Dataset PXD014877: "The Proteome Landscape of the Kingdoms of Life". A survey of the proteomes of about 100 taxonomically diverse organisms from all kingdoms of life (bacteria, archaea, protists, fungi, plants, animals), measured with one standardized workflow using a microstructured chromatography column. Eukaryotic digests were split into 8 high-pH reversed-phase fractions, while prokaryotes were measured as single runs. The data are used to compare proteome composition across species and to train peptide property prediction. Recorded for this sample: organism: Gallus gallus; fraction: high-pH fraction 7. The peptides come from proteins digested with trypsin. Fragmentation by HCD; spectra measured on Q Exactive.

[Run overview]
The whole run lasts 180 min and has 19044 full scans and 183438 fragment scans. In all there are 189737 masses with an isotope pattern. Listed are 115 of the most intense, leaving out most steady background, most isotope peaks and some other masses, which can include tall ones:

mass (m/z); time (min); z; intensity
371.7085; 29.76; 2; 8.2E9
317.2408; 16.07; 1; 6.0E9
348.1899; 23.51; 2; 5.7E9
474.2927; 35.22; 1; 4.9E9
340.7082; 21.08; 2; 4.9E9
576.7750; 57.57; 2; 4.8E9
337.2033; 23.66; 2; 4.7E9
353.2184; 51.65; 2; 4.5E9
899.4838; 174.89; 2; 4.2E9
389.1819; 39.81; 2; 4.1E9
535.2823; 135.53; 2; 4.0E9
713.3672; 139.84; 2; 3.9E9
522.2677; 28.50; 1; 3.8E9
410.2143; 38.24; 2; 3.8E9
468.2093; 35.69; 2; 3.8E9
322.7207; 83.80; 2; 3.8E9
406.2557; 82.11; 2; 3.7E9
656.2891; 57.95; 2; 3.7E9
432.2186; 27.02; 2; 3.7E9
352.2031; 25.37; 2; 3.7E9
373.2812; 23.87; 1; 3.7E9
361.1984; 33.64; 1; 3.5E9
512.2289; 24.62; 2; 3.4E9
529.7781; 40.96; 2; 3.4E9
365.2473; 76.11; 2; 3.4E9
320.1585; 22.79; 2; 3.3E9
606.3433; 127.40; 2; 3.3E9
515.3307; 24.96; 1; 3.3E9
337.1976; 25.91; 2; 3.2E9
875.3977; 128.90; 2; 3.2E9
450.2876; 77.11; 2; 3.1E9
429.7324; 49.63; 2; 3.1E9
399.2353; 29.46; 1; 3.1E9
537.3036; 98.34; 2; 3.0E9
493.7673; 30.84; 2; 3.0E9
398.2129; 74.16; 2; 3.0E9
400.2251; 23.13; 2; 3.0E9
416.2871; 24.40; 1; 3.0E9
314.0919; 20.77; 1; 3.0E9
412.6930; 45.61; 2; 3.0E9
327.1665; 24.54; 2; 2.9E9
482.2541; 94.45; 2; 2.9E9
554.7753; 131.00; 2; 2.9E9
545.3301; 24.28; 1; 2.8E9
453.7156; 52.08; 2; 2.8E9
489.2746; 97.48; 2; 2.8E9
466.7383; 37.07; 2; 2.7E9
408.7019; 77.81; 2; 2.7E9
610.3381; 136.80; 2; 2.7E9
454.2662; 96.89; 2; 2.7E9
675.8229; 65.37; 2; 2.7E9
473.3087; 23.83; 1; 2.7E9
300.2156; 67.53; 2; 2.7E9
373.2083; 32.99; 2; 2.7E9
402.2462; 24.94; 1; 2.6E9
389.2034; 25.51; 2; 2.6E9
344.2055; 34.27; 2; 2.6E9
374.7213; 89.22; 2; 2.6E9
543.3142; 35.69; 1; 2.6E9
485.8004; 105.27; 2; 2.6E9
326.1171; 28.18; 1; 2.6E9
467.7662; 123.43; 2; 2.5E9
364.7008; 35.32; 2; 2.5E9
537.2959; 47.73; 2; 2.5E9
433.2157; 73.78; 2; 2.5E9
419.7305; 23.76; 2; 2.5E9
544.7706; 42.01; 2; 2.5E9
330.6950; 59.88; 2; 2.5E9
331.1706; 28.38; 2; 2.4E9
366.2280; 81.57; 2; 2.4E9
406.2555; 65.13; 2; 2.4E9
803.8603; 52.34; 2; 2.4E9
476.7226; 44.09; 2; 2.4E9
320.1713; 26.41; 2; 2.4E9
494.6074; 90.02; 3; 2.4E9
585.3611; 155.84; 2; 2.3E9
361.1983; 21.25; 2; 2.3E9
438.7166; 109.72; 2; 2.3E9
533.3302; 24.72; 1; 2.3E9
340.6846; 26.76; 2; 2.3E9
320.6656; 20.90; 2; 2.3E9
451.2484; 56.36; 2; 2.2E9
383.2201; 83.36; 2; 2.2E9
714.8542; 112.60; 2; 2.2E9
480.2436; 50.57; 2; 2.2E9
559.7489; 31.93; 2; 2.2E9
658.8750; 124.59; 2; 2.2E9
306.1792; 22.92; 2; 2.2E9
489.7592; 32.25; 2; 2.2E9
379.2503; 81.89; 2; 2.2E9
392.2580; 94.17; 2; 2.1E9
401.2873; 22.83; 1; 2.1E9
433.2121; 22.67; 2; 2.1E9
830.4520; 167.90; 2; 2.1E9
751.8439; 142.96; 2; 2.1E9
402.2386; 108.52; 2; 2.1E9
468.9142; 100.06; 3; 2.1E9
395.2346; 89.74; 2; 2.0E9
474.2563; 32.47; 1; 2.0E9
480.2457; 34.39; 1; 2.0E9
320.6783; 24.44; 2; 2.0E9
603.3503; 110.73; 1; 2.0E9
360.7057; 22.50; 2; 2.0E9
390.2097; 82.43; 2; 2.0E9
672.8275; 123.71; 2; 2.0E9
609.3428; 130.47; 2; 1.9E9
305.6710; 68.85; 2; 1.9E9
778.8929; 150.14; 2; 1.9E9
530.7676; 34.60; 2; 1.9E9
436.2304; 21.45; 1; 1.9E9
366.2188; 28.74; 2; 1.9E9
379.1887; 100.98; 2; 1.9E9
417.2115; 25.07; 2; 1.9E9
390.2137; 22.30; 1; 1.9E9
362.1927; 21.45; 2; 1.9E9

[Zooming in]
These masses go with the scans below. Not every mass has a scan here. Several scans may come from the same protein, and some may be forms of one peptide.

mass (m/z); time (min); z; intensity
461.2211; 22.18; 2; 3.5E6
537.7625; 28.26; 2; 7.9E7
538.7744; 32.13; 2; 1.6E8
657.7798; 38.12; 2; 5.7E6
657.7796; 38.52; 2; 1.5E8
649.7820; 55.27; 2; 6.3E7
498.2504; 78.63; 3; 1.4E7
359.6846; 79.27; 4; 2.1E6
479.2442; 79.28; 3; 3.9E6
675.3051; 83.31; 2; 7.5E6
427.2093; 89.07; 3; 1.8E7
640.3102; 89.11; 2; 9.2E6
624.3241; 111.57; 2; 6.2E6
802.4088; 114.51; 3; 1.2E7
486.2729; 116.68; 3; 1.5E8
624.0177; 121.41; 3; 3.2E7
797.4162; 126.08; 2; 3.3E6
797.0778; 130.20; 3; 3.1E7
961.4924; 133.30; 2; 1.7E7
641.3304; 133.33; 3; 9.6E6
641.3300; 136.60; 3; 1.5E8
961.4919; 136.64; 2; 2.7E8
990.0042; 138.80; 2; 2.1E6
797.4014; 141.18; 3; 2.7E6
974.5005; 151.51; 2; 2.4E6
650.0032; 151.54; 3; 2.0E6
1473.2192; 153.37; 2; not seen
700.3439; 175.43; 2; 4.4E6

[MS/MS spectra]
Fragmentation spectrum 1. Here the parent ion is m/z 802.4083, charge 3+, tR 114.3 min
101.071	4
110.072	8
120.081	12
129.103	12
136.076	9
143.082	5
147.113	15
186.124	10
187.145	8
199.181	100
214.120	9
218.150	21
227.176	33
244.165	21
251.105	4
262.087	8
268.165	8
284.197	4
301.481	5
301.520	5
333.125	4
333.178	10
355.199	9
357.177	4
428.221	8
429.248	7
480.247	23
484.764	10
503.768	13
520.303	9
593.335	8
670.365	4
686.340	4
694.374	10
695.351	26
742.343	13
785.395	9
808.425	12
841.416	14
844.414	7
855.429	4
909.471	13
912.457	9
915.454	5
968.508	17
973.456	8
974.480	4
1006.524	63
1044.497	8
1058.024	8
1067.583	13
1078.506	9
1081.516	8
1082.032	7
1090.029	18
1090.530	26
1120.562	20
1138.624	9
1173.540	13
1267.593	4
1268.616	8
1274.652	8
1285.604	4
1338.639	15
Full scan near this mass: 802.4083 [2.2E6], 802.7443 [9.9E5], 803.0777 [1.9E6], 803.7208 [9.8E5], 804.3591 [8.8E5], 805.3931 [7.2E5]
Possible peptides:
1. LIGDAAK[Carbamidomethyl]NQVAM[Oxidation]NPTNTIFDAK | 65%
Protein: Heat shock 70 kDa protein (P08106) (or a close relative), if the peptide is right
Annotated peaks: y1 147.113, y2 218.150, y3 333.178, y4 480.247, y5 593.335, y6 694.374, y7 808.425, y8 909.471, y9 1006.524, y9++ 503.768, y10 1120.562, y11 1267.593, y12 1338.639, y20++ 1090.029, b2 227.176, b3 284.197, b9 968.508, b9++ 484.764, b10 1067.583, b11 1138.624, y1-H2O 129.103, y20-CH4SO++ 1058.024, y20-NH3++ 1081.516, b7-NH3++ 355.199, b12-NH3 1268.616, a2 199.181, int AA 143.082, int M[Oxidation]N 262.087, int AM[Oxidation]N 333.125, int IGDA 357.177, Imm-Q 101.071, Imm-F 120.081, y20++ iso1 1090.530

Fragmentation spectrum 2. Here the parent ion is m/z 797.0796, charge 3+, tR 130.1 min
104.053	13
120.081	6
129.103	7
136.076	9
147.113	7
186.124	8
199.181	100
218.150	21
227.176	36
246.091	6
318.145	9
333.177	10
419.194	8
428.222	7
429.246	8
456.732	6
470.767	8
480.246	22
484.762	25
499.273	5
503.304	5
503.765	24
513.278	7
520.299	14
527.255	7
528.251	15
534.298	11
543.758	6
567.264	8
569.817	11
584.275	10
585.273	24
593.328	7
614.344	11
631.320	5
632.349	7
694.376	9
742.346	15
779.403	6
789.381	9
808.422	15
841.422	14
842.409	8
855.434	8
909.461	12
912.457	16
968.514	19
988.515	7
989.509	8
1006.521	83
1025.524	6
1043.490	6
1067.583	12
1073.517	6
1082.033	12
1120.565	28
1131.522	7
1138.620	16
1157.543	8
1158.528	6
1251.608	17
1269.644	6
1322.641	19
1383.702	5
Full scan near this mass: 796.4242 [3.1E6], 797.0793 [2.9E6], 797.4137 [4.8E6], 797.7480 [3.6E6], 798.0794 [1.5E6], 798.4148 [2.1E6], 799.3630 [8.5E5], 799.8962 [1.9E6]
Possible peptides:
1. LIGDAAK[Carbamidomethyl]NQVAMNPTNTIFDAK | 65%
Protein: Heat shock 70 kDa protein (P08106) (or a close relative), if the peptide is right
Annotated peaks: y1 147.113, y2 218.150, y3 333.177, y4 480.246, y5 593.328, y6 694.376, y7 808.422, y8 909.461, y9 1006.521, y9++ 503.765, y10 1120.565, y11 1251.608, y12 1322.641, y20++ 1082.033, b2 227.176, b9 968.514, b9++ 484.762, b10 1067.583, b10++ 534.298, b11 1138.620, b11++ 569.817, b13 1383.702, y1-H2O 129.103, y9-H2O 988.515, y20-NH3++ 1073.517, a2 199.181, int MN 246.091, int K[Carbamidomethyl]NQ 428.222, Imm-M 104.053, Imm-F 120.081

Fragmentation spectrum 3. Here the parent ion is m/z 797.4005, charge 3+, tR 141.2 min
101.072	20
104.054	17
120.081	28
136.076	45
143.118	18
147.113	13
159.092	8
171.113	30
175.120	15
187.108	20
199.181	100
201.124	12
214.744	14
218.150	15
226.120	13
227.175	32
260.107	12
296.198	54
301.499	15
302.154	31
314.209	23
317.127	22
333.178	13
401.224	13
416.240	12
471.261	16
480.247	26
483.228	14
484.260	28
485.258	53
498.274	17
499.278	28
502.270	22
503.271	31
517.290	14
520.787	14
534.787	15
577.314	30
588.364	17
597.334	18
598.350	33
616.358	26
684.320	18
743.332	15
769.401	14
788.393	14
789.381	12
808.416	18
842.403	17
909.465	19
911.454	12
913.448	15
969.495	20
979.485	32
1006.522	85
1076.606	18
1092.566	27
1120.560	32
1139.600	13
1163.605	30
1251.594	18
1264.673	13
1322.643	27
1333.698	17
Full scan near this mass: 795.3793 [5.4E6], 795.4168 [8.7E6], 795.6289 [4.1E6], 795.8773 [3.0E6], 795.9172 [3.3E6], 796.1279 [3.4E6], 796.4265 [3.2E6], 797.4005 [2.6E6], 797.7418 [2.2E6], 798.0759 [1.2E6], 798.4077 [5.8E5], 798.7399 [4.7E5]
Possible peptides:
1. LIGDAAK[Carboxymethyl]NQVAMNPTNTIFDAK | 35%
Protein: Heat shock 70 kDa protein (P08106) (or a close relative), if the peptide is right
Annotated peaks: y1 147.113, y2 218.150, y3 333.178, y4 480.247, y7 808.416, y8 909.465, y9 1006.522, y10 1120.560, y11 1251.594, y12 1322.643, b2 227.175, b9 969.495, b9++ 485.258, b10++ 534.787, b11 1139.600, y2-NH3 201.124, a2 199.181, int VAM 302.154, int AMN 317.127, Imm-Q 101.072, Imm-M 104.054, Imm-F 120.081

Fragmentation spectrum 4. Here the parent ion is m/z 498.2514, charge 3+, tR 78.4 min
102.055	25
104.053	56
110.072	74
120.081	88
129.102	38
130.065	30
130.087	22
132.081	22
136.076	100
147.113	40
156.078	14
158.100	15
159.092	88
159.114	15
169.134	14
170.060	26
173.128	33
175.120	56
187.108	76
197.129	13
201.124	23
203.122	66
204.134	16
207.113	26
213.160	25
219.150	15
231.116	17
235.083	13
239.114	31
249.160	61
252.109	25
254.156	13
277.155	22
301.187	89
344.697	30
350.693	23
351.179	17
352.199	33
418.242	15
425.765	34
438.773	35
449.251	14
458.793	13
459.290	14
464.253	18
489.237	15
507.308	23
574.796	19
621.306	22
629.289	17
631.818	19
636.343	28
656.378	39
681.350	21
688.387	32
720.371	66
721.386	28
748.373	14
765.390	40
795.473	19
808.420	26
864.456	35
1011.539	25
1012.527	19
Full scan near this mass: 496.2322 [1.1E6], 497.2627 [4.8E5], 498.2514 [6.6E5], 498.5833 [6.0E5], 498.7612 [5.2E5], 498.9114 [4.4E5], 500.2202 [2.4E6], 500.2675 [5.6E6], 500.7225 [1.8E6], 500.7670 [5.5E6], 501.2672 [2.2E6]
Possible peptides:
1. MVNHFVEEFK[Carbamidomethyl]R | 75%
Protein: a variant or close relative of Heat shock 70 kDa protein (P08106), if the peptide is right
Annotated peaks: y1 175.120, y3 507.308, y3++ 254.156, y4 636.343, y5 765.390, y6 864.456, y7 1011.539, y8++ 574.796, y9++ 631.818, y10++ 681.350, b2 231.116, b5 629.289, y5-NH3 748.373, a2 203.122, int VNH 351.179, Imm-E 102.055, Imm-M 104.053, Imm-H 110.072, Imm-F 120.081

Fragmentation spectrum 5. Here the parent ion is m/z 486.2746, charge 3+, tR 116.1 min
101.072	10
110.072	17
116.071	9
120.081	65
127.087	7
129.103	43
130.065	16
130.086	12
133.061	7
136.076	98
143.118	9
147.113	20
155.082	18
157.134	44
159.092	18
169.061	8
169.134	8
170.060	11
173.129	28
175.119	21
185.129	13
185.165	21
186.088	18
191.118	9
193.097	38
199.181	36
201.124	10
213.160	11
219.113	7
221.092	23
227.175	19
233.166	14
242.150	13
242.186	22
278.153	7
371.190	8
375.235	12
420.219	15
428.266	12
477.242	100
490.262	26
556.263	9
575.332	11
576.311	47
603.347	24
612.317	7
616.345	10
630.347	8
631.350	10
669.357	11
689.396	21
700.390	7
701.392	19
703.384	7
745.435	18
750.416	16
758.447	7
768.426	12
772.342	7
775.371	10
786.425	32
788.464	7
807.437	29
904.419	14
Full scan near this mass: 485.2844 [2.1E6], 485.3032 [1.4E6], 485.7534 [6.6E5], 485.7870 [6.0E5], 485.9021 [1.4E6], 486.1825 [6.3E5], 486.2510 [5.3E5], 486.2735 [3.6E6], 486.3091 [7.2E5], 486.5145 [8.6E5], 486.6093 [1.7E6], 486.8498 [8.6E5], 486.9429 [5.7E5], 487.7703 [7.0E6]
Possible peptides:
1. GQIQEIVLVGGSTR | 99%
Protein: Heat shock 70 kDa protein (P08106) (or a close relative)
Annotated peaks: y1 175.119, y4 420.219, y5 477.242, y6 576.311, y7 689.396, y8 788.464, b2 186.088, b6 669.357, b7 768.426, b2-NH3 169.061, b7-H2O 750.416, int IQE 371.190, Imm-Q 101.072

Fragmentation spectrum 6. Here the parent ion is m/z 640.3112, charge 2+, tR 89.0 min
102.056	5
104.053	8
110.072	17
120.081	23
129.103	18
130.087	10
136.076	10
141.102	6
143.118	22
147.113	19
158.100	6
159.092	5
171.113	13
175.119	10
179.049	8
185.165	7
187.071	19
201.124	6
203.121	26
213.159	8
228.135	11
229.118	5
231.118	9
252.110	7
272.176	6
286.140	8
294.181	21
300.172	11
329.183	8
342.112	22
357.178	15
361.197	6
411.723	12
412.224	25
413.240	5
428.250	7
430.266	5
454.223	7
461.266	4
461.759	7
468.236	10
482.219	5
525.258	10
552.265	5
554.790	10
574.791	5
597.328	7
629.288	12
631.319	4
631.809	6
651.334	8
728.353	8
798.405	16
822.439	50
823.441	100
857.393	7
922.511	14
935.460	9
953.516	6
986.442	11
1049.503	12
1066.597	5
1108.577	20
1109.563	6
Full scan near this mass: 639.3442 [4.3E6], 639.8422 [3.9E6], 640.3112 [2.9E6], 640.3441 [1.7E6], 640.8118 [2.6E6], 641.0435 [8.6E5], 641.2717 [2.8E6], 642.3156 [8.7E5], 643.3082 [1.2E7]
Possible peptides:
1. MVNHFVEEFK | 99%
Protein: a variant or close relative of Heat shock 70 kDa protein (P08106)
Annotated peaks: y1 147.113, y2 294.181, y4 552.265, y5 651.334, y6 798.405, y7 935.460, y7++ 468.236, y8 1049.503, y8++ 525.258, y9++ 574.791, b2 231.118, b4 482.219, b5 629.288, b6 728.353, b7 857.393, b8 986.442, y1-H2O 129.103, y1-NH3 130.087, a2 203.121, a4 454.223, Imm-E 102.056, Imm-M 104.053, Imm-H 110.072, Imm-F 120.081
Likely also present: GLGEVPQHVWR [z=2] - b2 171.113, y1 175.119, b3 228.135, b4 357.178, y2 361.197, y4 597.328, y6 822.439

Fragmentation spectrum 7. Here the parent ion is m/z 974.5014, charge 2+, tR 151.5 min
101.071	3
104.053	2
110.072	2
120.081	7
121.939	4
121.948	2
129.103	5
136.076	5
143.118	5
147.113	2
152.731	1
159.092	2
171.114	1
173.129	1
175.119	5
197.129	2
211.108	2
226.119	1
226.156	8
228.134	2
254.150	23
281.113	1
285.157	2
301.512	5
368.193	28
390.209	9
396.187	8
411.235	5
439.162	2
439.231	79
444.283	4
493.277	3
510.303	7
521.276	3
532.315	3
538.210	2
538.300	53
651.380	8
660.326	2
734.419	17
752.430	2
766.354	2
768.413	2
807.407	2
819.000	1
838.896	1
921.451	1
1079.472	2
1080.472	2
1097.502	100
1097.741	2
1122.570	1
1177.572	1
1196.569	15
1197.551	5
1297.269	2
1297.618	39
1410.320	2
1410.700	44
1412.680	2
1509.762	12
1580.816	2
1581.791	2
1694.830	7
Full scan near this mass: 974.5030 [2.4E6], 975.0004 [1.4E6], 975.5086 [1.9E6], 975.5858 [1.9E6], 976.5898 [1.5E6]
Possible peptides:
1. [Delta:H(2)C(2)]-VQNAVITVPAYFNDSQR | 90%
Protein: a variant or close relative of Heat shock 70 kDa protein (P08106)
Annotated peaks: y1 175.119, y3 390.209, y6 766.354, y9 1097.502, y10 1196.569, y11 1297.618, y12 1410.700, y13 1509.762, y14 1580.816, b2 254.150, b3 368.193, b4 439.231, b5 538.300, b6 651.380, b7 752.430, y9-NH3 1080.472, b5-NH3 521.276, b7-H2O 734.419, a2 226.156, a4 411.235, a5 510.303, int AV-CO 143.118, int AV 171.114, int VP 197.129, int NAV 285.157, Imm-Q 101.071, Imm-F 120.081, Imm-Y 136.076

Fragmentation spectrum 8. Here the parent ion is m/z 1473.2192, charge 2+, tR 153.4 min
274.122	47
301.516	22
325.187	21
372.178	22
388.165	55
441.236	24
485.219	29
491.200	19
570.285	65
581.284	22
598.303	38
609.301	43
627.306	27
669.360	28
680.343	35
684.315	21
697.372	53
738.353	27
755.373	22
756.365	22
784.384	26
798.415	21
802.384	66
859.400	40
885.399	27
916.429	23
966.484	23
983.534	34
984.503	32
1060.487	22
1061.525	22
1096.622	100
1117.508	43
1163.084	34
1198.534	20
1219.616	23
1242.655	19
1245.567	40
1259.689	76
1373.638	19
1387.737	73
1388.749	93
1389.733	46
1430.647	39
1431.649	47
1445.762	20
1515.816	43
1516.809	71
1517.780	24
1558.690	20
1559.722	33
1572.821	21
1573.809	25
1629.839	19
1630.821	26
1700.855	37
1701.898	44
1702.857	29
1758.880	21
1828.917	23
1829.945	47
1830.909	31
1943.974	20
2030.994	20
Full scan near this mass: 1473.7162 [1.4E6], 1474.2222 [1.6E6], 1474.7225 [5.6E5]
Possible peptides:
1. LC[Carbamidomethyl]NPIVTK[Carbamidomethyl]LYQGAGGAGAGGSGGPTIEEVD | 90%
Protein: Heat shock 70 kDa protein (P08106)
Annotated peaks: y4 491.200, y7 802.384, y8 859.400, y9 916.429, y11 1060.487, y12 1117.508, y14 1245.567, y16 1373.638, y17 1430.647, y19 1558.690, b2 274.122, b3 388.165, b4 485.219, b5 598.303, b6 697.372, b7 798.415, b8 983.534, b9 1096.622, b10 1259.689, b11 1387.737, b13 1515.816, b14 1572.821, b15 1629.839, b16 1700.855, b18 1828.917, y7-H2O 784.384, b5-NH3 581.284, b6-NH3 680.343, b10-NH3 1242.655, b25-NH3++ 1163.084, b26-NH3++ 1219.616, int NPI 325.187, int IEE 372.178, int PTIE 441.236, b11 iso1 1388.749, y17 iso1 1431.649, b13 iso1 1516.809

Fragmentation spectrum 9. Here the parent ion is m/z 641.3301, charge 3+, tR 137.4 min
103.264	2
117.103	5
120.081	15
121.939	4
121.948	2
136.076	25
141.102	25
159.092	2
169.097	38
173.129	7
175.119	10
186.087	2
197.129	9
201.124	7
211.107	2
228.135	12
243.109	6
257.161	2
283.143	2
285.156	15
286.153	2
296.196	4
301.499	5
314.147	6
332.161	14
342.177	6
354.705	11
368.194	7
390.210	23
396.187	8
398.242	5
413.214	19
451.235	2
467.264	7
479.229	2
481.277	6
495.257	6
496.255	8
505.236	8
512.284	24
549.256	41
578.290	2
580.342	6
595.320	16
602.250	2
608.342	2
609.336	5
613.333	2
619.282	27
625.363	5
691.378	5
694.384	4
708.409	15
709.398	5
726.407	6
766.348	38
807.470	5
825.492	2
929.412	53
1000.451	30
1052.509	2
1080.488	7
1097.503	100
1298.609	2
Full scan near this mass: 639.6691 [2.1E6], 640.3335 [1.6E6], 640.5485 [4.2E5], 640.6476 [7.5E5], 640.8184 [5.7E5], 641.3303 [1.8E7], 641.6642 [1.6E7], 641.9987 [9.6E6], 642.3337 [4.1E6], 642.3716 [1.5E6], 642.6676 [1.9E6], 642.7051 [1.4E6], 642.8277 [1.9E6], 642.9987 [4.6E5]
Against scan 7, the neutral mass is about 26.02 Da lighter. The peaks in common include scan 7's y1, y3, y6 and y9. Shifted by that mass: that scan's b2 to 228.135, b3 to 342.177, b4 to 413.214, b5 to 512.284, b6 to 625.363.
Possible peptides:
1. VQNAVITVPAYFNDSQR | 99%
Protein: a variant or close relative of Heat shock 70 kDa protein (P08106)
Annotated peaks: y1 175.119, y3 390.210, y4 505.236, y5 619.282, y6 766.348, y7 929.412, y8 1000.451, y9 1097.503, y9++ 549.256, b2 228.135, b3 342.177, b4 413.214, b5 512.284, b6 625.363, b7 726.407, b8 825.492, y2-NH3 286.153, y5-NH3 602.250, y9-NH3 1080.488, b2-NH3 211.107, b4-NH3 396.187, b5-NH3 495.257, b6-NH3 608.342, b7-H2O 708.409, b7-NH3 709.398, b8-H2O 807.470, int PA-CO 141.102, int PA 169.097, int TV-CO 173.129, int NA 186.087, int VP 197.129, int TV 201.124, int QN 243.109, int NAV 285.156, int QNA 314.147, int PAY 332.161, int NAVI 398.242, int PAYF 479.229, Imm-F 120.081, Imm-Y 136.076

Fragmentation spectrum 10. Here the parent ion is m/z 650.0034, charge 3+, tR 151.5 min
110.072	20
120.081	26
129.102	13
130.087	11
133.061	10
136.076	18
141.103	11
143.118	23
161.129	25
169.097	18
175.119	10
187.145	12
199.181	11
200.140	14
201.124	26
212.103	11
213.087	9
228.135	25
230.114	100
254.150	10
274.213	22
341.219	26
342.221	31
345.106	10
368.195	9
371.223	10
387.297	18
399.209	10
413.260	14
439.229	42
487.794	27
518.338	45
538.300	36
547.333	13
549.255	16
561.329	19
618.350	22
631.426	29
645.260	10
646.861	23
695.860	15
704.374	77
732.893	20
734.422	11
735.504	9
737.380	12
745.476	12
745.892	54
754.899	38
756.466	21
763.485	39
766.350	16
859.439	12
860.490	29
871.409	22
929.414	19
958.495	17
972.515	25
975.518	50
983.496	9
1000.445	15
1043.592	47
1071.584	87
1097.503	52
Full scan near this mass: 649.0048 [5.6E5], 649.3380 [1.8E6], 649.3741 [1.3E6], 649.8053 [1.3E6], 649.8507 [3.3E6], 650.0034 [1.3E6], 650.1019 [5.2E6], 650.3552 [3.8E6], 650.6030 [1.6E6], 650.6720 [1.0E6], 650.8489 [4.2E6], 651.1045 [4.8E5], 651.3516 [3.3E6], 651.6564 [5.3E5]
Same neutral mass as scan 7, at another charge and at about the same time. The peaks in common include scan 7's b2, b3, b4, b5, y1, y6 and y9.
Possible peptides:
1. [Delta:H(2)C(2)]-VQNAVITVPAYFNDSQR | 90%
Protein: a variant or close relative of Heat shock 70 kDa protein (P08106)
Annotated peaks: y1 175.119, y6 766.350, y7 929.414, y8 1000.445, y9 1097.503, y9++ 549.255, b2 254.150, b3 368.195, b4 439.229, b5 538.300, b7-H2O 734.422, Imm-F 120.081, Imm-Y 136.076

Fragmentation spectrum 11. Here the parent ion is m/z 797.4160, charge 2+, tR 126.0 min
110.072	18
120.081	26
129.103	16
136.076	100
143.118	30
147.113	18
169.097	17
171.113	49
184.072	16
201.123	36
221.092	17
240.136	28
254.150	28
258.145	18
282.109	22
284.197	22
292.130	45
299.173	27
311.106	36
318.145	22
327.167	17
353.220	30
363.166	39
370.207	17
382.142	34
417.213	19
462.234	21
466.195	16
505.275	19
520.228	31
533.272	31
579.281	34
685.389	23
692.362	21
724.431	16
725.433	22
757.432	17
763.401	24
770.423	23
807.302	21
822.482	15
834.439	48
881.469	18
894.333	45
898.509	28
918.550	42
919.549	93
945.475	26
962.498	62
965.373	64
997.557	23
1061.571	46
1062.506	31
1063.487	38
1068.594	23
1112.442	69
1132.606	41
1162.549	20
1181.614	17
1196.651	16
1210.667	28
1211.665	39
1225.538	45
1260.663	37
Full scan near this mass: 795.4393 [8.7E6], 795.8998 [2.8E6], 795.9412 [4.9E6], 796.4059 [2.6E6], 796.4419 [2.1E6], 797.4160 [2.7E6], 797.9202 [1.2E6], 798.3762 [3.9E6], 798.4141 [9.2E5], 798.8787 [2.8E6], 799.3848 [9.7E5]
Possible peptides:
1. VAYGAAVQAAILM[Oxidation]GDK | 99%
Protein: Heat shock 70 kDa protein (P08106) (or a close relative)
Annotated peaks: y1 147.113, y4 466.195, y5 579.281, y6 692.362, y7 763.401, y8 834.439, y9 962.498, y10 1061.571, y11 1132.606, y13 1260.663, b2 171.113, b5 462.234, b6 533.272, y1-H2O 129.103, y9-NH3 945.475, b11-H2O 997.557, a2 143.118, a6 505.275, int AYG 292.130, int AVQ 299.173, int AYGA 363.166, int AAVQ 370.207, Imm-Y 136.076

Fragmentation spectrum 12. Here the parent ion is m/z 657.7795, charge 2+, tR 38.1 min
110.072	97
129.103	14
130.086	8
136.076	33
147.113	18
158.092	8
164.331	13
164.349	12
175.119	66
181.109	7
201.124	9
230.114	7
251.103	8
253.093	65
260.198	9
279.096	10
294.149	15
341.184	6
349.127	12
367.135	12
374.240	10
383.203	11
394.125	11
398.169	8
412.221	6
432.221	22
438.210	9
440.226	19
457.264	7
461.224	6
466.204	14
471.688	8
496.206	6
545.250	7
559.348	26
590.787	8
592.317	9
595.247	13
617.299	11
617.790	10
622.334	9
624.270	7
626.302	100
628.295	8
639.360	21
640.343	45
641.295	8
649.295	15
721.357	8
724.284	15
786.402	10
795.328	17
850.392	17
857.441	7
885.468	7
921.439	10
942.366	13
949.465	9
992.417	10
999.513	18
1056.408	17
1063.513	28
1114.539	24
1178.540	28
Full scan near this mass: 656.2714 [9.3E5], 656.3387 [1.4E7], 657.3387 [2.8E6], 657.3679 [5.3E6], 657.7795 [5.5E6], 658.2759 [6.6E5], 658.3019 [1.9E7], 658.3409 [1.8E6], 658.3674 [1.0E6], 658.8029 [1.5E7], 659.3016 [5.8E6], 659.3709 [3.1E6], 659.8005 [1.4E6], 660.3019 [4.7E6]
Possible peptides:
1. YDDPTVQSDM[Oxidation]K | 90%
Protein: Heat shock 70 kDa protein (P08106)
Annotated peaks: y1 147.113, y2 294.149, y4 496.206, y5 624.270, y8 921.439, y8++ 461.224, b2 279.096, b3 394.125, y1-H2O 129.103, y1-NH3 130.086, y8-CH4SO 857.441, a2 251.103, Imm-Y 136.076
Likely also present: HDNVEEAM[Oxidation]NLK [z=2] - b2 253.093, y2 260.198, b3 367.135, y3 374.240, b4 466.204, y5 592.317, b5 595.247, y6 721.357, b7 795.328, b8 942.366, y8 949.465, b9 1056.408, y9 1063.513, y10 1178.540

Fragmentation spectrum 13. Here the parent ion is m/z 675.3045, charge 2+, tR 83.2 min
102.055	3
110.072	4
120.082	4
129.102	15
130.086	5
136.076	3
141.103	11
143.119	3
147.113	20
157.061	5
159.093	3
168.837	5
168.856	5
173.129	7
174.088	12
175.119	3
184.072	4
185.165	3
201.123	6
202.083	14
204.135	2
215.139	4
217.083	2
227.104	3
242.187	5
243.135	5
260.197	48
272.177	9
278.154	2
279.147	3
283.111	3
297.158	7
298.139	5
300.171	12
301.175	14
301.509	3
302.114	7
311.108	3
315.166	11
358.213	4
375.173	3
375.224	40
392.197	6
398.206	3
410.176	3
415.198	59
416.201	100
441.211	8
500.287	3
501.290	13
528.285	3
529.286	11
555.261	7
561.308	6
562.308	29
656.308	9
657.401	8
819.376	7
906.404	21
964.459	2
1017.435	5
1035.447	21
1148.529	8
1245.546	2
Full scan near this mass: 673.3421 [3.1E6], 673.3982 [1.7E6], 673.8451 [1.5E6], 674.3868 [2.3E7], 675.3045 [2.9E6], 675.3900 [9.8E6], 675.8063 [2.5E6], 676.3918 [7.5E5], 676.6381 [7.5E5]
Possible peptides:
1. NSLESYTYNMK | 99%
Protein: Heat shock 70 kDa protein (P08106)
Annotated peaks: y1 147.113, y2 278.154, y3 392.197, y4 555.261, y5 656.308, y6 819.376, y7 906.404, y8 1035.447, y9 1148.529, b2 202.083, b3 315.166, y1-H2O 129.102, y1-NH3 130.086, y3-NH3 375.173, y8-H2O 1017.435, b2-H2O 184.072, b3-H2O 297.158, b3-NH3 298.139, a2 174.088, Imm-E 102.055, Imm-Y 136.076

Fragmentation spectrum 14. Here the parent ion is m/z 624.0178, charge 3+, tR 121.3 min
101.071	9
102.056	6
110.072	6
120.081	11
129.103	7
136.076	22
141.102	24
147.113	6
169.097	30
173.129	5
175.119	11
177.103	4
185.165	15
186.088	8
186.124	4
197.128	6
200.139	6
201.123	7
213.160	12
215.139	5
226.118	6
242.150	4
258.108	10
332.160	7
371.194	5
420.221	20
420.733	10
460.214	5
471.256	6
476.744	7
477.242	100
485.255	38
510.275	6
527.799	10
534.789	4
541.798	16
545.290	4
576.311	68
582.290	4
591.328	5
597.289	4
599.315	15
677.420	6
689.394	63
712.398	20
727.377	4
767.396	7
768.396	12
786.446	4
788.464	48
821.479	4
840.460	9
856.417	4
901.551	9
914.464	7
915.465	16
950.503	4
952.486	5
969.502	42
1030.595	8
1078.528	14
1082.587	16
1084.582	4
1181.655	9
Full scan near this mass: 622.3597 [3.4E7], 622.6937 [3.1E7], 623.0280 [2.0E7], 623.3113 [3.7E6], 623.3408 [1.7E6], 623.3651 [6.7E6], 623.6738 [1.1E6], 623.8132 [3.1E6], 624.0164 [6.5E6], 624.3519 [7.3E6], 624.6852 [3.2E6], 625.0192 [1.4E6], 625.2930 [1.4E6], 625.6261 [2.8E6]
Against scan 5, the neutral mass is about 413.23 Da heavier. The peaks in common include that scan's y1, y4, y5, y6, y7 and y8. Moved by the same mass: scan 5's b2 to 599.315 (b5 here), b6 to 1082.587 (b9 here), b7 to 1181.655 (b10 here).
Possible peptides:
1. LDK[Carbamidomethyl]GQIQEIVLVGGSTR | 65%
Protein: Heat shock 70 kDa protein (P08106) (or a close relative), if the peptide is right
Annotated peaks: y1 175.119, y4 420.221, y5 477.242, y6 576.311, y7 689.394, y8 788.464, y9 901.551, y10 1030.595, b4 471.256, b5 599.315, b6 712.398, b7 840.460, b7++ 420.733, b8 969.502, b8++ 485.255, b9 1082.587, b9++ 541.798, b10 1181.655, b10++ 591.328, y5-NH3 460.214, b5-NH3 582.290, b8-NH3++ 476.744, a2 201.123, int IV-CO 185.165, int GQ 186.088, int IV 213.160, int QI 242.150, int QE 258.108, int IQE 371.194, Imm-Q 101.071, Imm-E 102.056

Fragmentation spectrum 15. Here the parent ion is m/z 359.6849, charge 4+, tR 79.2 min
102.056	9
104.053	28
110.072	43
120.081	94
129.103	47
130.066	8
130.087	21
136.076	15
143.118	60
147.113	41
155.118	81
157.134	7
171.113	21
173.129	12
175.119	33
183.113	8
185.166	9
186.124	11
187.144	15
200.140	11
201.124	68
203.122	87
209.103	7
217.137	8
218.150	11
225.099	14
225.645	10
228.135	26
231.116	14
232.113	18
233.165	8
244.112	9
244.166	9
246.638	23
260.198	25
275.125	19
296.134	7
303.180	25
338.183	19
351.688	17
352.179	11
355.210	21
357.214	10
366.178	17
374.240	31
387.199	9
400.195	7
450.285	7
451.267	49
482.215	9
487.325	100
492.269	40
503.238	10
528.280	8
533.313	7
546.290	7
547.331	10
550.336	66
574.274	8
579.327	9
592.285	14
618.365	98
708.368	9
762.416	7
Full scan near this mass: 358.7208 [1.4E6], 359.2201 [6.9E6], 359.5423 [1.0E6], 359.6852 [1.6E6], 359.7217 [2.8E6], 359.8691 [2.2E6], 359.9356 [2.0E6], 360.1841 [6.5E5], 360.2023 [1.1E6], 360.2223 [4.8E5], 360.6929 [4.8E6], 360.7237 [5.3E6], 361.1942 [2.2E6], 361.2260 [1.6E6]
Against scan 6, this peptide measures about 156.10 Da heavier. Shared peaks include scan 6's b2 and b4. Moved by the same mass, divided by the ion's charge: that scan's y2 to 450.285 (y3 here), y4 to 708.368 (y5 here), y7++ to 546.290 (y8++ here).
Possible peptides:
1. MVNHFVEEFKR | 85%
Protein: a variant or close relative of Heat shock 70 kDa protein (P08106)
Annotated peaks: y1 175.119, y3 450.285, y3++ 225.645, y4 579.327, y5 708.368, y8++ 546.290, b2 231.116, b4 482.215, a2 203.122, Imm-E 102.056, Imm-M 104.053, Imm-H 110.072, Imm-F 120.081

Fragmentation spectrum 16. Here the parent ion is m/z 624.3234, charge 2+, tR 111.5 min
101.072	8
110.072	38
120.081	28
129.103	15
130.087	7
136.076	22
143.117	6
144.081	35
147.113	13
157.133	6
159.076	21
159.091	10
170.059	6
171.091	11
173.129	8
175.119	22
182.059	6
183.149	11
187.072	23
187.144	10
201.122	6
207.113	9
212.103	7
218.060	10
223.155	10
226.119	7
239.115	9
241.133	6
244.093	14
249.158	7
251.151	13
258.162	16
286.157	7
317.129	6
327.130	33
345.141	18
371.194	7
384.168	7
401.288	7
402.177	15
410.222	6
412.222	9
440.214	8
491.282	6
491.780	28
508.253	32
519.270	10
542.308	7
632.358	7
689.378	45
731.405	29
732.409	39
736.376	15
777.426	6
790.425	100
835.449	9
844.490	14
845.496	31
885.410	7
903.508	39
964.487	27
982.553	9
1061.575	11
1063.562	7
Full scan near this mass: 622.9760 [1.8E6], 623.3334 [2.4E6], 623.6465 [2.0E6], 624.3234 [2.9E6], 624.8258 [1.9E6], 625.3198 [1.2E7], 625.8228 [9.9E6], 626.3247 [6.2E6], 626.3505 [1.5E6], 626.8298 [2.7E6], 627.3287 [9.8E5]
Possible peptides:
1. DAGTITGLNVMR | 99%
Protein: Heat shock 70 kDa protein (P08106)
Annotated peaks: y1 175.119, y4 519.270, y5 632.358, y6 689.378, y7 790.425, y8 903.508, y10 1061.575, b2 187.072, b3 244.093, b4 345.141, b4-H2O 327.130, b5-H2O 440.214, a2 159.076

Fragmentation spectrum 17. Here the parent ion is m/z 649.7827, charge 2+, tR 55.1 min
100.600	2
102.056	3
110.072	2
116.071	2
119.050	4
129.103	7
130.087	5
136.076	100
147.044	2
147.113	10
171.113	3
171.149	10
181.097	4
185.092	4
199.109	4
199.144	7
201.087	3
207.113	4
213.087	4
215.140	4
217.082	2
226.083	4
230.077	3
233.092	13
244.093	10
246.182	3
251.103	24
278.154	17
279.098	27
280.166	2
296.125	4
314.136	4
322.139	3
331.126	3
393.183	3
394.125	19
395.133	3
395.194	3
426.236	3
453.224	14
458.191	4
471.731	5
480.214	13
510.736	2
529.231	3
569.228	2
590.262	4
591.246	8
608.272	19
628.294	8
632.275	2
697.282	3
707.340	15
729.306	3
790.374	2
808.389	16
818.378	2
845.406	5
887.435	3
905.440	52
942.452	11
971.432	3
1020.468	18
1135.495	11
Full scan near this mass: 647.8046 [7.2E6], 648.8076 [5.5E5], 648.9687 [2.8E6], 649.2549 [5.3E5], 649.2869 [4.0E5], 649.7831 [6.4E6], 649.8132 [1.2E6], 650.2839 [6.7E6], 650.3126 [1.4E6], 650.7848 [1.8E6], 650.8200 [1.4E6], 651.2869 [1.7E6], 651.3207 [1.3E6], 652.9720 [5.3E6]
Compared with scan 12, the neutral mass is about 15.99 Da lighter. The peaks in common include that scan's b2, b3 and y1. Moved by the same mass, divided by the ion's charge: that scan's y2 to 278.154, y4 to 480.214, y5 to 608.272, y8 to 905.440, y8++ to 453.224.
Possible peptides:
1. YDDPTVQSDMK | 99%
Protein: Heat shock 70 kDa protein (P08106)
Annotated peaks: y1 147.113, y2 278.154, y3 393.183, y4 480.214, y5 608.272, y6 707.340, y7 808.389, y8 905.440, y8++ 453.224, y9 1020.468, y9++ 510.736, y10 1135.495, b2 279.098, b3 394.125, y1-H2O 129.103, y1-NH3 130.087, y5-H2O 590.262, y5-NH3 591.246, y5-NH3++ 296.125, y7-H2O 790.374, y8-H2O 887.435, a2 251.103, int PT-CO 171.113, int PT-H2O 181.097, int DP-CO 185.092, int PT 199.109, int DP 213.087, int DPT 314.136, int QSD 331.126, int PTVQ 426.236, int PTVQSD 628.294, Imm-Y 136.076

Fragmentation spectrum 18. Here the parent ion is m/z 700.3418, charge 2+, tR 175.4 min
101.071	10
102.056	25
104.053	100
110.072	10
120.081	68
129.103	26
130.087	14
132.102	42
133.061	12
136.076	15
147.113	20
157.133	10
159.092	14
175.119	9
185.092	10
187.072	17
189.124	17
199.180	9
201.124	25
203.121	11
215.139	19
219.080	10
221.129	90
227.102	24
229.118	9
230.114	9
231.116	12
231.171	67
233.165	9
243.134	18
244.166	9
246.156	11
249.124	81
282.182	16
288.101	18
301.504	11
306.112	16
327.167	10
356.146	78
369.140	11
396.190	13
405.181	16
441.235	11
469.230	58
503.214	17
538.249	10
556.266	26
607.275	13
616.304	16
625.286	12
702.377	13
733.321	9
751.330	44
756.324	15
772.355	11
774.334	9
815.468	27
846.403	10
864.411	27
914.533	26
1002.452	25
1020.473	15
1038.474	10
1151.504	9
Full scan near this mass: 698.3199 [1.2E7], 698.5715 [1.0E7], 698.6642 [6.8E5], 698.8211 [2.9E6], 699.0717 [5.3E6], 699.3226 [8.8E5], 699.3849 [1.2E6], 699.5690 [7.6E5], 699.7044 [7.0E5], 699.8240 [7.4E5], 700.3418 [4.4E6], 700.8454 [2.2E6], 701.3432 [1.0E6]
Possible peptides:
1. TFFPEEISSMVL | 99%
Protein: Heat shock 70 kDa protein (P08106) (or a close relative)
Annotated peaks: y1 132.102, y2 231.171, b2 249.124, b3 396.190, b6 751.330, b7 864.411, b9 1038.474, b2-H2O 231.116, b6-H2O 733.321, b7-H2O 846.403, b9-H2O 1020.473, b10-H2O 1151.504, a2 221.129, int IS 201.124, int EI-CO 215.139, int SM 219.080, int PE 227.102, int EI 243.134, int SSM-H2O 288.101, int SSM 306.112, int PEE 356.146, int SSMV 405.181, int PEEI 469.230, int FPEE 503.214, int PEEIS 556.266, Imm-E 102.056, Imm-M 104.053, Imm-F 120.081

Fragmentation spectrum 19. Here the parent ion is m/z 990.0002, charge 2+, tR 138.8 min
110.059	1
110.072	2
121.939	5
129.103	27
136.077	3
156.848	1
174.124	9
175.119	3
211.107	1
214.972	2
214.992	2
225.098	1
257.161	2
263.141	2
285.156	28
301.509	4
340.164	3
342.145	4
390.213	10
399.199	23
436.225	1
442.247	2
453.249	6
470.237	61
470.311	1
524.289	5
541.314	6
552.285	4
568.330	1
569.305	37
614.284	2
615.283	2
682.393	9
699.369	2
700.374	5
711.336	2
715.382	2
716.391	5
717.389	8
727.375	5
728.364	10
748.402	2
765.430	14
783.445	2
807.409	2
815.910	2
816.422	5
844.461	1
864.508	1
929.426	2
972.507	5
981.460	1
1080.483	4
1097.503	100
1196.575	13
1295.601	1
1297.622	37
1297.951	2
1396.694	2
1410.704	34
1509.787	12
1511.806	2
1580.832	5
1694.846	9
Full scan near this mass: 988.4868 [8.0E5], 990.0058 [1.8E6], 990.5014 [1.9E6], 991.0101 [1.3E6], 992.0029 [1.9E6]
Relative to scan 9, this peptide measures about 57.02 Da heavier. The peaks in common include that scan's y1, y3 and y9. Shifted by that mass: that scan's b2 to 285.156, b3 to 399.199, b4 to 470.237, b5 to 569.305, b6 to 682.393.
Possible peptides:
1. [Carbamidomethyl]-VQNAVITVPAYFNDSQR | 75%
Protein: a variant or close relative of Heat shock 70 kDa protein (P08106), if the peptide is right
Annotated peaks: y1 175.119, y3 390.213, y9 1097.503, y10 1196.575, y11 1297.622, y12 1410.704, y13 1509.787, y15 1694.846, b2 285.156, b3 399.199, b4 470.237, b5 569.305, b6 682.393, b7 783.445, y9-NH3 1080.483, b5-NH3 552.285, b7-H2O 765.430, a1 129.103, a2 257.161, a5 541.314, Imm-Y 136.077

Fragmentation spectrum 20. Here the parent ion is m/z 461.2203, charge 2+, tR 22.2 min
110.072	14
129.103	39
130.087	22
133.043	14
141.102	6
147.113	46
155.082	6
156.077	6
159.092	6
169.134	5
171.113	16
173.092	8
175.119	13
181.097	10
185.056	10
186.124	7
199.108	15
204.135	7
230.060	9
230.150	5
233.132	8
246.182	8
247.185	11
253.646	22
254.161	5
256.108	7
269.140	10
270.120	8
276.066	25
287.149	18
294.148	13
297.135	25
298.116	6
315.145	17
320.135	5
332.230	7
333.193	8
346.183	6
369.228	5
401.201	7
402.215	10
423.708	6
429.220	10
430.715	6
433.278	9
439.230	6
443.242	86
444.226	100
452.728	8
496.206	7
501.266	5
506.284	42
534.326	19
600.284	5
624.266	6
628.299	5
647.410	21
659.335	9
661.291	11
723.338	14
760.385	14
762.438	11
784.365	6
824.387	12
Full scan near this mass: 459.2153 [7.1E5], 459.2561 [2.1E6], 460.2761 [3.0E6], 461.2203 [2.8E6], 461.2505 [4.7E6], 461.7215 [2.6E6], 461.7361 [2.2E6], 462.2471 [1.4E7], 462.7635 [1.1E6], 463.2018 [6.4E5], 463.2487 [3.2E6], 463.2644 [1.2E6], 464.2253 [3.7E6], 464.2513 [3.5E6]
Relative to scan 12, the neutral mass is about 393.12 Da lighter. The peaks in common include scan 12's y1, y2, y4 and y5.
Possible peptides:
1. PTVQSDM[Oxidation]K | 99%
Protein: Heat shock 70 kDa protein (P08106)
Annotated peaks: y1 147.113, y2 294.148, y4 496.206, y5 624.266, y6 723.338, y7 824.387, b2 199.108, b6 628.299, y1-H2O 129.103, y1-NH3 130.087, y2-CH4SO 230.150, y6-CH4SO 659.335, y7-CH4SO 760.385, b2-H2O 181.097, a2 171.113, prec-CH4SO++ 429.220

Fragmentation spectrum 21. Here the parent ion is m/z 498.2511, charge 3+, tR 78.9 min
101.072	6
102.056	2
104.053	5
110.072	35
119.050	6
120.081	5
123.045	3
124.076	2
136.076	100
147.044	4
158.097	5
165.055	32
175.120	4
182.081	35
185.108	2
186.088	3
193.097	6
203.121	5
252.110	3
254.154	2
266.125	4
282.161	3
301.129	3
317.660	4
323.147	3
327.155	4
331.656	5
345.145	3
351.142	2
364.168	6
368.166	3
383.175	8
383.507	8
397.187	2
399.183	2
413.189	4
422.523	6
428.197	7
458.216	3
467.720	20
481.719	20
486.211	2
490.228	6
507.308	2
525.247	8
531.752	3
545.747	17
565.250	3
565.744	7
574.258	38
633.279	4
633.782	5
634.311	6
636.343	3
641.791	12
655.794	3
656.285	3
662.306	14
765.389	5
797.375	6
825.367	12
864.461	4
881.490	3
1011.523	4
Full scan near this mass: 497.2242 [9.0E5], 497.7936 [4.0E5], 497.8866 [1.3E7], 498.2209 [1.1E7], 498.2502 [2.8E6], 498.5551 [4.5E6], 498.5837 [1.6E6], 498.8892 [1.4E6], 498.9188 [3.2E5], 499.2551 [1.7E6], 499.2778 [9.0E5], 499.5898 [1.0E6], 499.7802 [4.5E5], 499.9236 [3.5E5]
Possible peptides:
1. MVNHFVEEFK[Carbamidomethyl]R | 40%
Protein: a variant or close relative of Heat shock 70 kDa protein (P08106), if the peptide is right
Annotated peaks: y1 175.120, y3 507.308, y3++ 254.154, y4 636.343, y5 765.389, y6 864.461, y7 1011.523, a2 203.121, Imm-E 102.056, Imm-M 104.053, Imm-H 110.072, Imm-F 120.081

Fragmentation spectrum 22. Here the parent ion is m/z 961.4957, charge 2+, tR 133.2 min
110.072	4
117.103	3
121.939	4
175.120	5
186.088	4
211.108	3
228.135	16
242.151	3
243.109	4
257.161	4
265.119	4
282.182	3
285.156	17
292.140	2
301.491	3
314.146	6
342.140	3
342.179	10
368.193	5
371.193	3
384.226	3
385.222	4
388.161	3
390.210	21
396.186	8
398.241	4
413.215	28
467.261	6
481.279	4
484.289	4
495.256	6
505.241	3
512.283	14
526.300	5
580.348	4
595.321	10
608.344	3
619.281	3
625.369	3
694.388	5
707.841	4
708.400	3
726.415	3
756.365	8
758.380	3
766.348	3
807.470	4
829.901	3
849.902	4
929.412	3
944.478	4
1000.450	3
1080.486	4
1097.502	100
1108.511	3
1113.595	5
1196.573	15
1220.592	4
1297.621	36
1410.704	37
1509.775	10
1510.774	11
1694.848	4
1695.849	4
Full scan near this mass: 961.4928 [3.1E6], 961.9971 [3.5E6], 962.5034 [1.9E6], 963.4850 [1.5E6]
The same neutral mass as scan 9, at another charge, but 4 min earlier. Shared peaks include scan 9's y1, y3, y4, y5, y6, y7, y8 and y9.
Possible peptides:
1. VQNAVITVPAYFNDSQR | 99%
Protein: a variant or close relative of Heat shock 70 kDa protein (P08106)
Annotated peaks: y1 175.120, y3 390.210, y4 505.241, y5 619.281, y6 766.348, y7 929.412, y8 1000.450, y9 1097.502, y10 1196.573, y11 1297.621, y12 1410.704, y13 1509.775, y15 1694.848, b2 228.135, b3 342.179, b4 413.215, b5 512.283, b6 625.369, b7 726.415, y9-NH3 1080.486, b2-NH3 211.108, b4-NH3 396.186, b5-NH3 495.256, b6-NH3 608.344, b7-H2O 708.400, b8-H2O 807.470, a4 385.222, a5 484.289, int NA 186.088, int QN 243.109, int NAV 285.156, int QNA 314.146, int NAVI 398.241, y13 iso1 1510.774, y15 iso1 1695.849

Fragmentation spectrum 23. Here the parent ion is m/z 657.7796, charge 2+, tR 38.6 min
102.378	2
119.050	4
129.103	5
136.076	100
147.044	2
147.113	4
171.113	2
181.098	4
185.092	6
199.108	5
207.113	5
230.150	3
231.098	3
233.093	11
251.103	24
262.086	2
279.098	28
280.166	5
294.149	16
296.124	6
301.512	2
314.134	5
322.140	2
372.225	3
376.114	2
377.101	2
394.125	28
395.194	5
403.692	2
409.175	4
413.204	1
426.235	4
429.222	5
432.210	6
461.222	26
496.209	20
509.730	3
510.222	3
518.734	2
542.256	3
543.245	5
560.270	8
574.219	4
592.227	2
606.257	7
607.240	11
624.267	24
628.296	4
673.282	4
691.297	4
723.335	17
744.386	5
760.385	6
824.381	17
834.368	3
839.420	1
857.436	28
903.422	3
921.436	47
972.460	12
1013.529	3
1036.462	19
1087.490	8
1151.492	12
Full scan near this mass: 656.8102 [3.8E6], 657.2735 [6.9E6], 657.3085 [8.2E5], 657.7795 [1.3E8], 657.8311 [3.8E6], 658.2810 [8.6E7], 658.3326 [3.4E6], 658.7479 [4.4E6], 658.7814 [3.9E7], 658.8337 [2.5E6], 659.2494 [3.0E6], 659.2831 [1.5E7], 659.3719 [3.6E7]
Same precursor as scan 12. The peaks in common include that scan's b2, b3, y1, y2, y4, y5, y8 and y8++.
Possible peptides:
1. YDDPTVQSDM[Oxidation]K | 99%
Protein: Heat shock 70 kDa protein (P08106)
Annotated peaks: y1 147.113, y2 294.149, y3 409.175, y4 496.209, y5 624.267, y6 723.335, y7 824.381, y8 921.436, y8++ 461.222, y9 1036.462, y9++ 518.734, y10 1151.492, b2 279.098, b3 394.125, b5 592.227, b6 691.297, y1-H2O 129.103, y2-CH4SO 230.150, y4-CH4SO 432.210, y5-CH4SO 560.270, y5-H2O 606.257, y5-NH3 607.240, y7-CH4SO 760.385, y7-H2O++ 403.692, y8-CH4SO 857.436, y8-H2O 903.422, y8-CH4SO++ 429.222, y9-CH4SO 972.460, y9-H2O++ 509.730, y9-NH3++ 510.222, y10-CH4SO 1087.490, b3-H2O 376.114, b5-H2O 574.219, b6-H2O 673.282, a2 251.103, int PT-CO 171.113, int PT-H2O 181.098, int PT 199.108, int DPT-H2O 296.124, int DPT 314.134, int DPTV 413.204, int PTVQ 426.235, int PTVQSD 628.296, Imm-Y 136.076

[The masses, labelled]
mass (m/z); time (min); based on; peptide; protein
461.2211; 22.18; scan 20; PTVQSDM[Oxidation]K; Heat shock 70 kDa protein (P08106)
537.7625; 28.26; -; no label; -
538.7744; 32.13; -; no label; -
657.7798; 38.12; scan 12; YDDPTVQSDM[Oxidation]K; Heat shock 70 kDa protein (P08106)
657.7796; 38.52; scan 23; YDDPTVQSDM[Oxidation]K; Heat shock 70 kDa protein (P08106)
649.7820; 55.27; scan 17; YDDPTVQSDMK; Heat shock 70 kDa protein (P08106)
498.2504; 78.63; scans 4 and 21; MVNHFVEEFK[Carbamidomethyl]R (uncertain); a variant or close relative of Heat shock 70 kDa protein (P08106), if the peptide is right
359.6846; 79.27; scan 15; MVNHFVEEFKR; a variant or close relative of Heat shock 70 kDa protein (P08106)
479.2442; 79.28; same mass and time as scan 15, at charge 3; MVNHFVEEFKR; a variant or close relative of Heat shock 70 kDa protein (P08106)
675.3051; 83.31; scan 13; NSLESYTYNMK; Heat shock 70 kDa protein (P08106)
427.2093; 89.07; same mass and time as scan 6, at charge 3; MVNHFVEEFK; a variant or close relative of Heat shock 70 kDa protein (P08106)
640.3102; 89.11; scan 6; MVNHFVEEFK; a variant or close relative of Heat shock 70 kDa protein (P08106)
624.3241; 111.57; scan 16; DAGTITGLNVMR; Heat shock 70 kDa protein (P08106)
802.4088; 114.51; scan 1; LIGDAAK[Carbamidomethyl]NQVAM[Oxidation]NPTNTIFDAK (uncertain); Heat shock 70 kDa protein (P08106) (or a close relative), if the peptide is right
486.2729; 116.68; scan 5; GQIQEIVLVGGSTR; Heat shock 70 kDa protein (P08106) (or a close relative)
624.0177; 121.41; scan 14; LDK[Carbamidomethyl]GQIQEIVLVGGSTR (uncertain); Heat shock 70 kDa protein (P08106) (or a close relative), if the peptide is right
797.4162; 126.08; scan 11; VAYGAAVQAAILM[Oxidation]GDK; Heat shock 70 kDa protein (P08106) (or a close relative)
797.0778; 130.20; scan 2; LIGDAAK[Carbamidomethyl]NQVAMNPTNTIFDAK (uncertain); Heat shock 70 kDa protein (P08106) (or a close relative), if the peptide is right
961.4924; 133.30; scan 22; VQNAVITVPAYFNDSQR; a variant or close relative of Heat shock 70 kDa protein (P08106)
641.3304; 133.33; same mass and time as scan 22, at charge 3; VQNAVITVPAYFNDSQR; a variant or close relative of Heat shock 70 kDa protein (P08106)
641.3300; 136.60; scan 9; VQNAVITVPAYFNDSQR; a variant or close relative of Heat shock 70 kDa protein (P08106)
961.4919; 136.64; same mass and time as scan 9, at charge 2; VQNAVITVPAYFNDSQR; a variant or close relative of Heat shock 70 kDa protein (P08106)
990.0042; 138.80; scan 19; [Carbamidomethyl]-VQNAVITVPAYFNDSQR (uncertain); a variant or close relative of Heat shock 70 kDa protein (P08106), if the peptide is right
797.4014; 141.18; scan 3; LIGDAAK[Carboxymethyl]NQVAMNPTNTIFDAK (only a guess); Heat shock 70 kDa protein (P08106) (or a close relative), if the peptide is right
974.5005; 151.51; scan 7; [Delta:H(2)C(2)]-VQNAVITVPAYFNDSQR; a variant or close relative of Heat shock 70 kDa protein (P08106)
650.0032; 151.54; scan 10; [Delta:H(2)C(2)]-VQNAVITVPAYFNDSQR; a variant or close relative of Heat shock 70 kDa protein (P08106)
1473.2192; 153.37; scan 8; LC[Carbamidomethyl]NPIVTK[Carbamidomethyl]LYQGAGGAGAGGSGGPTIEEVD; Heat shock 70 kDa protein (P08106)
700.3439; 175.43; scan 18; TFFPEEISSMVL; Heat shock 70 kDa protein (P08106) (or a close relative)

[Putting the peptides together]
- Scans 5, 6, 7, 8, 9, 10, 11, 12, 13, 15, 16, 17, 18, 20, 22 and 23: 11 peptides of Heat shock 70 kDa protein (P08106) or of its close relatives. Scans 1, 2, 3, 4, 14, 19 and 21 may belong here too.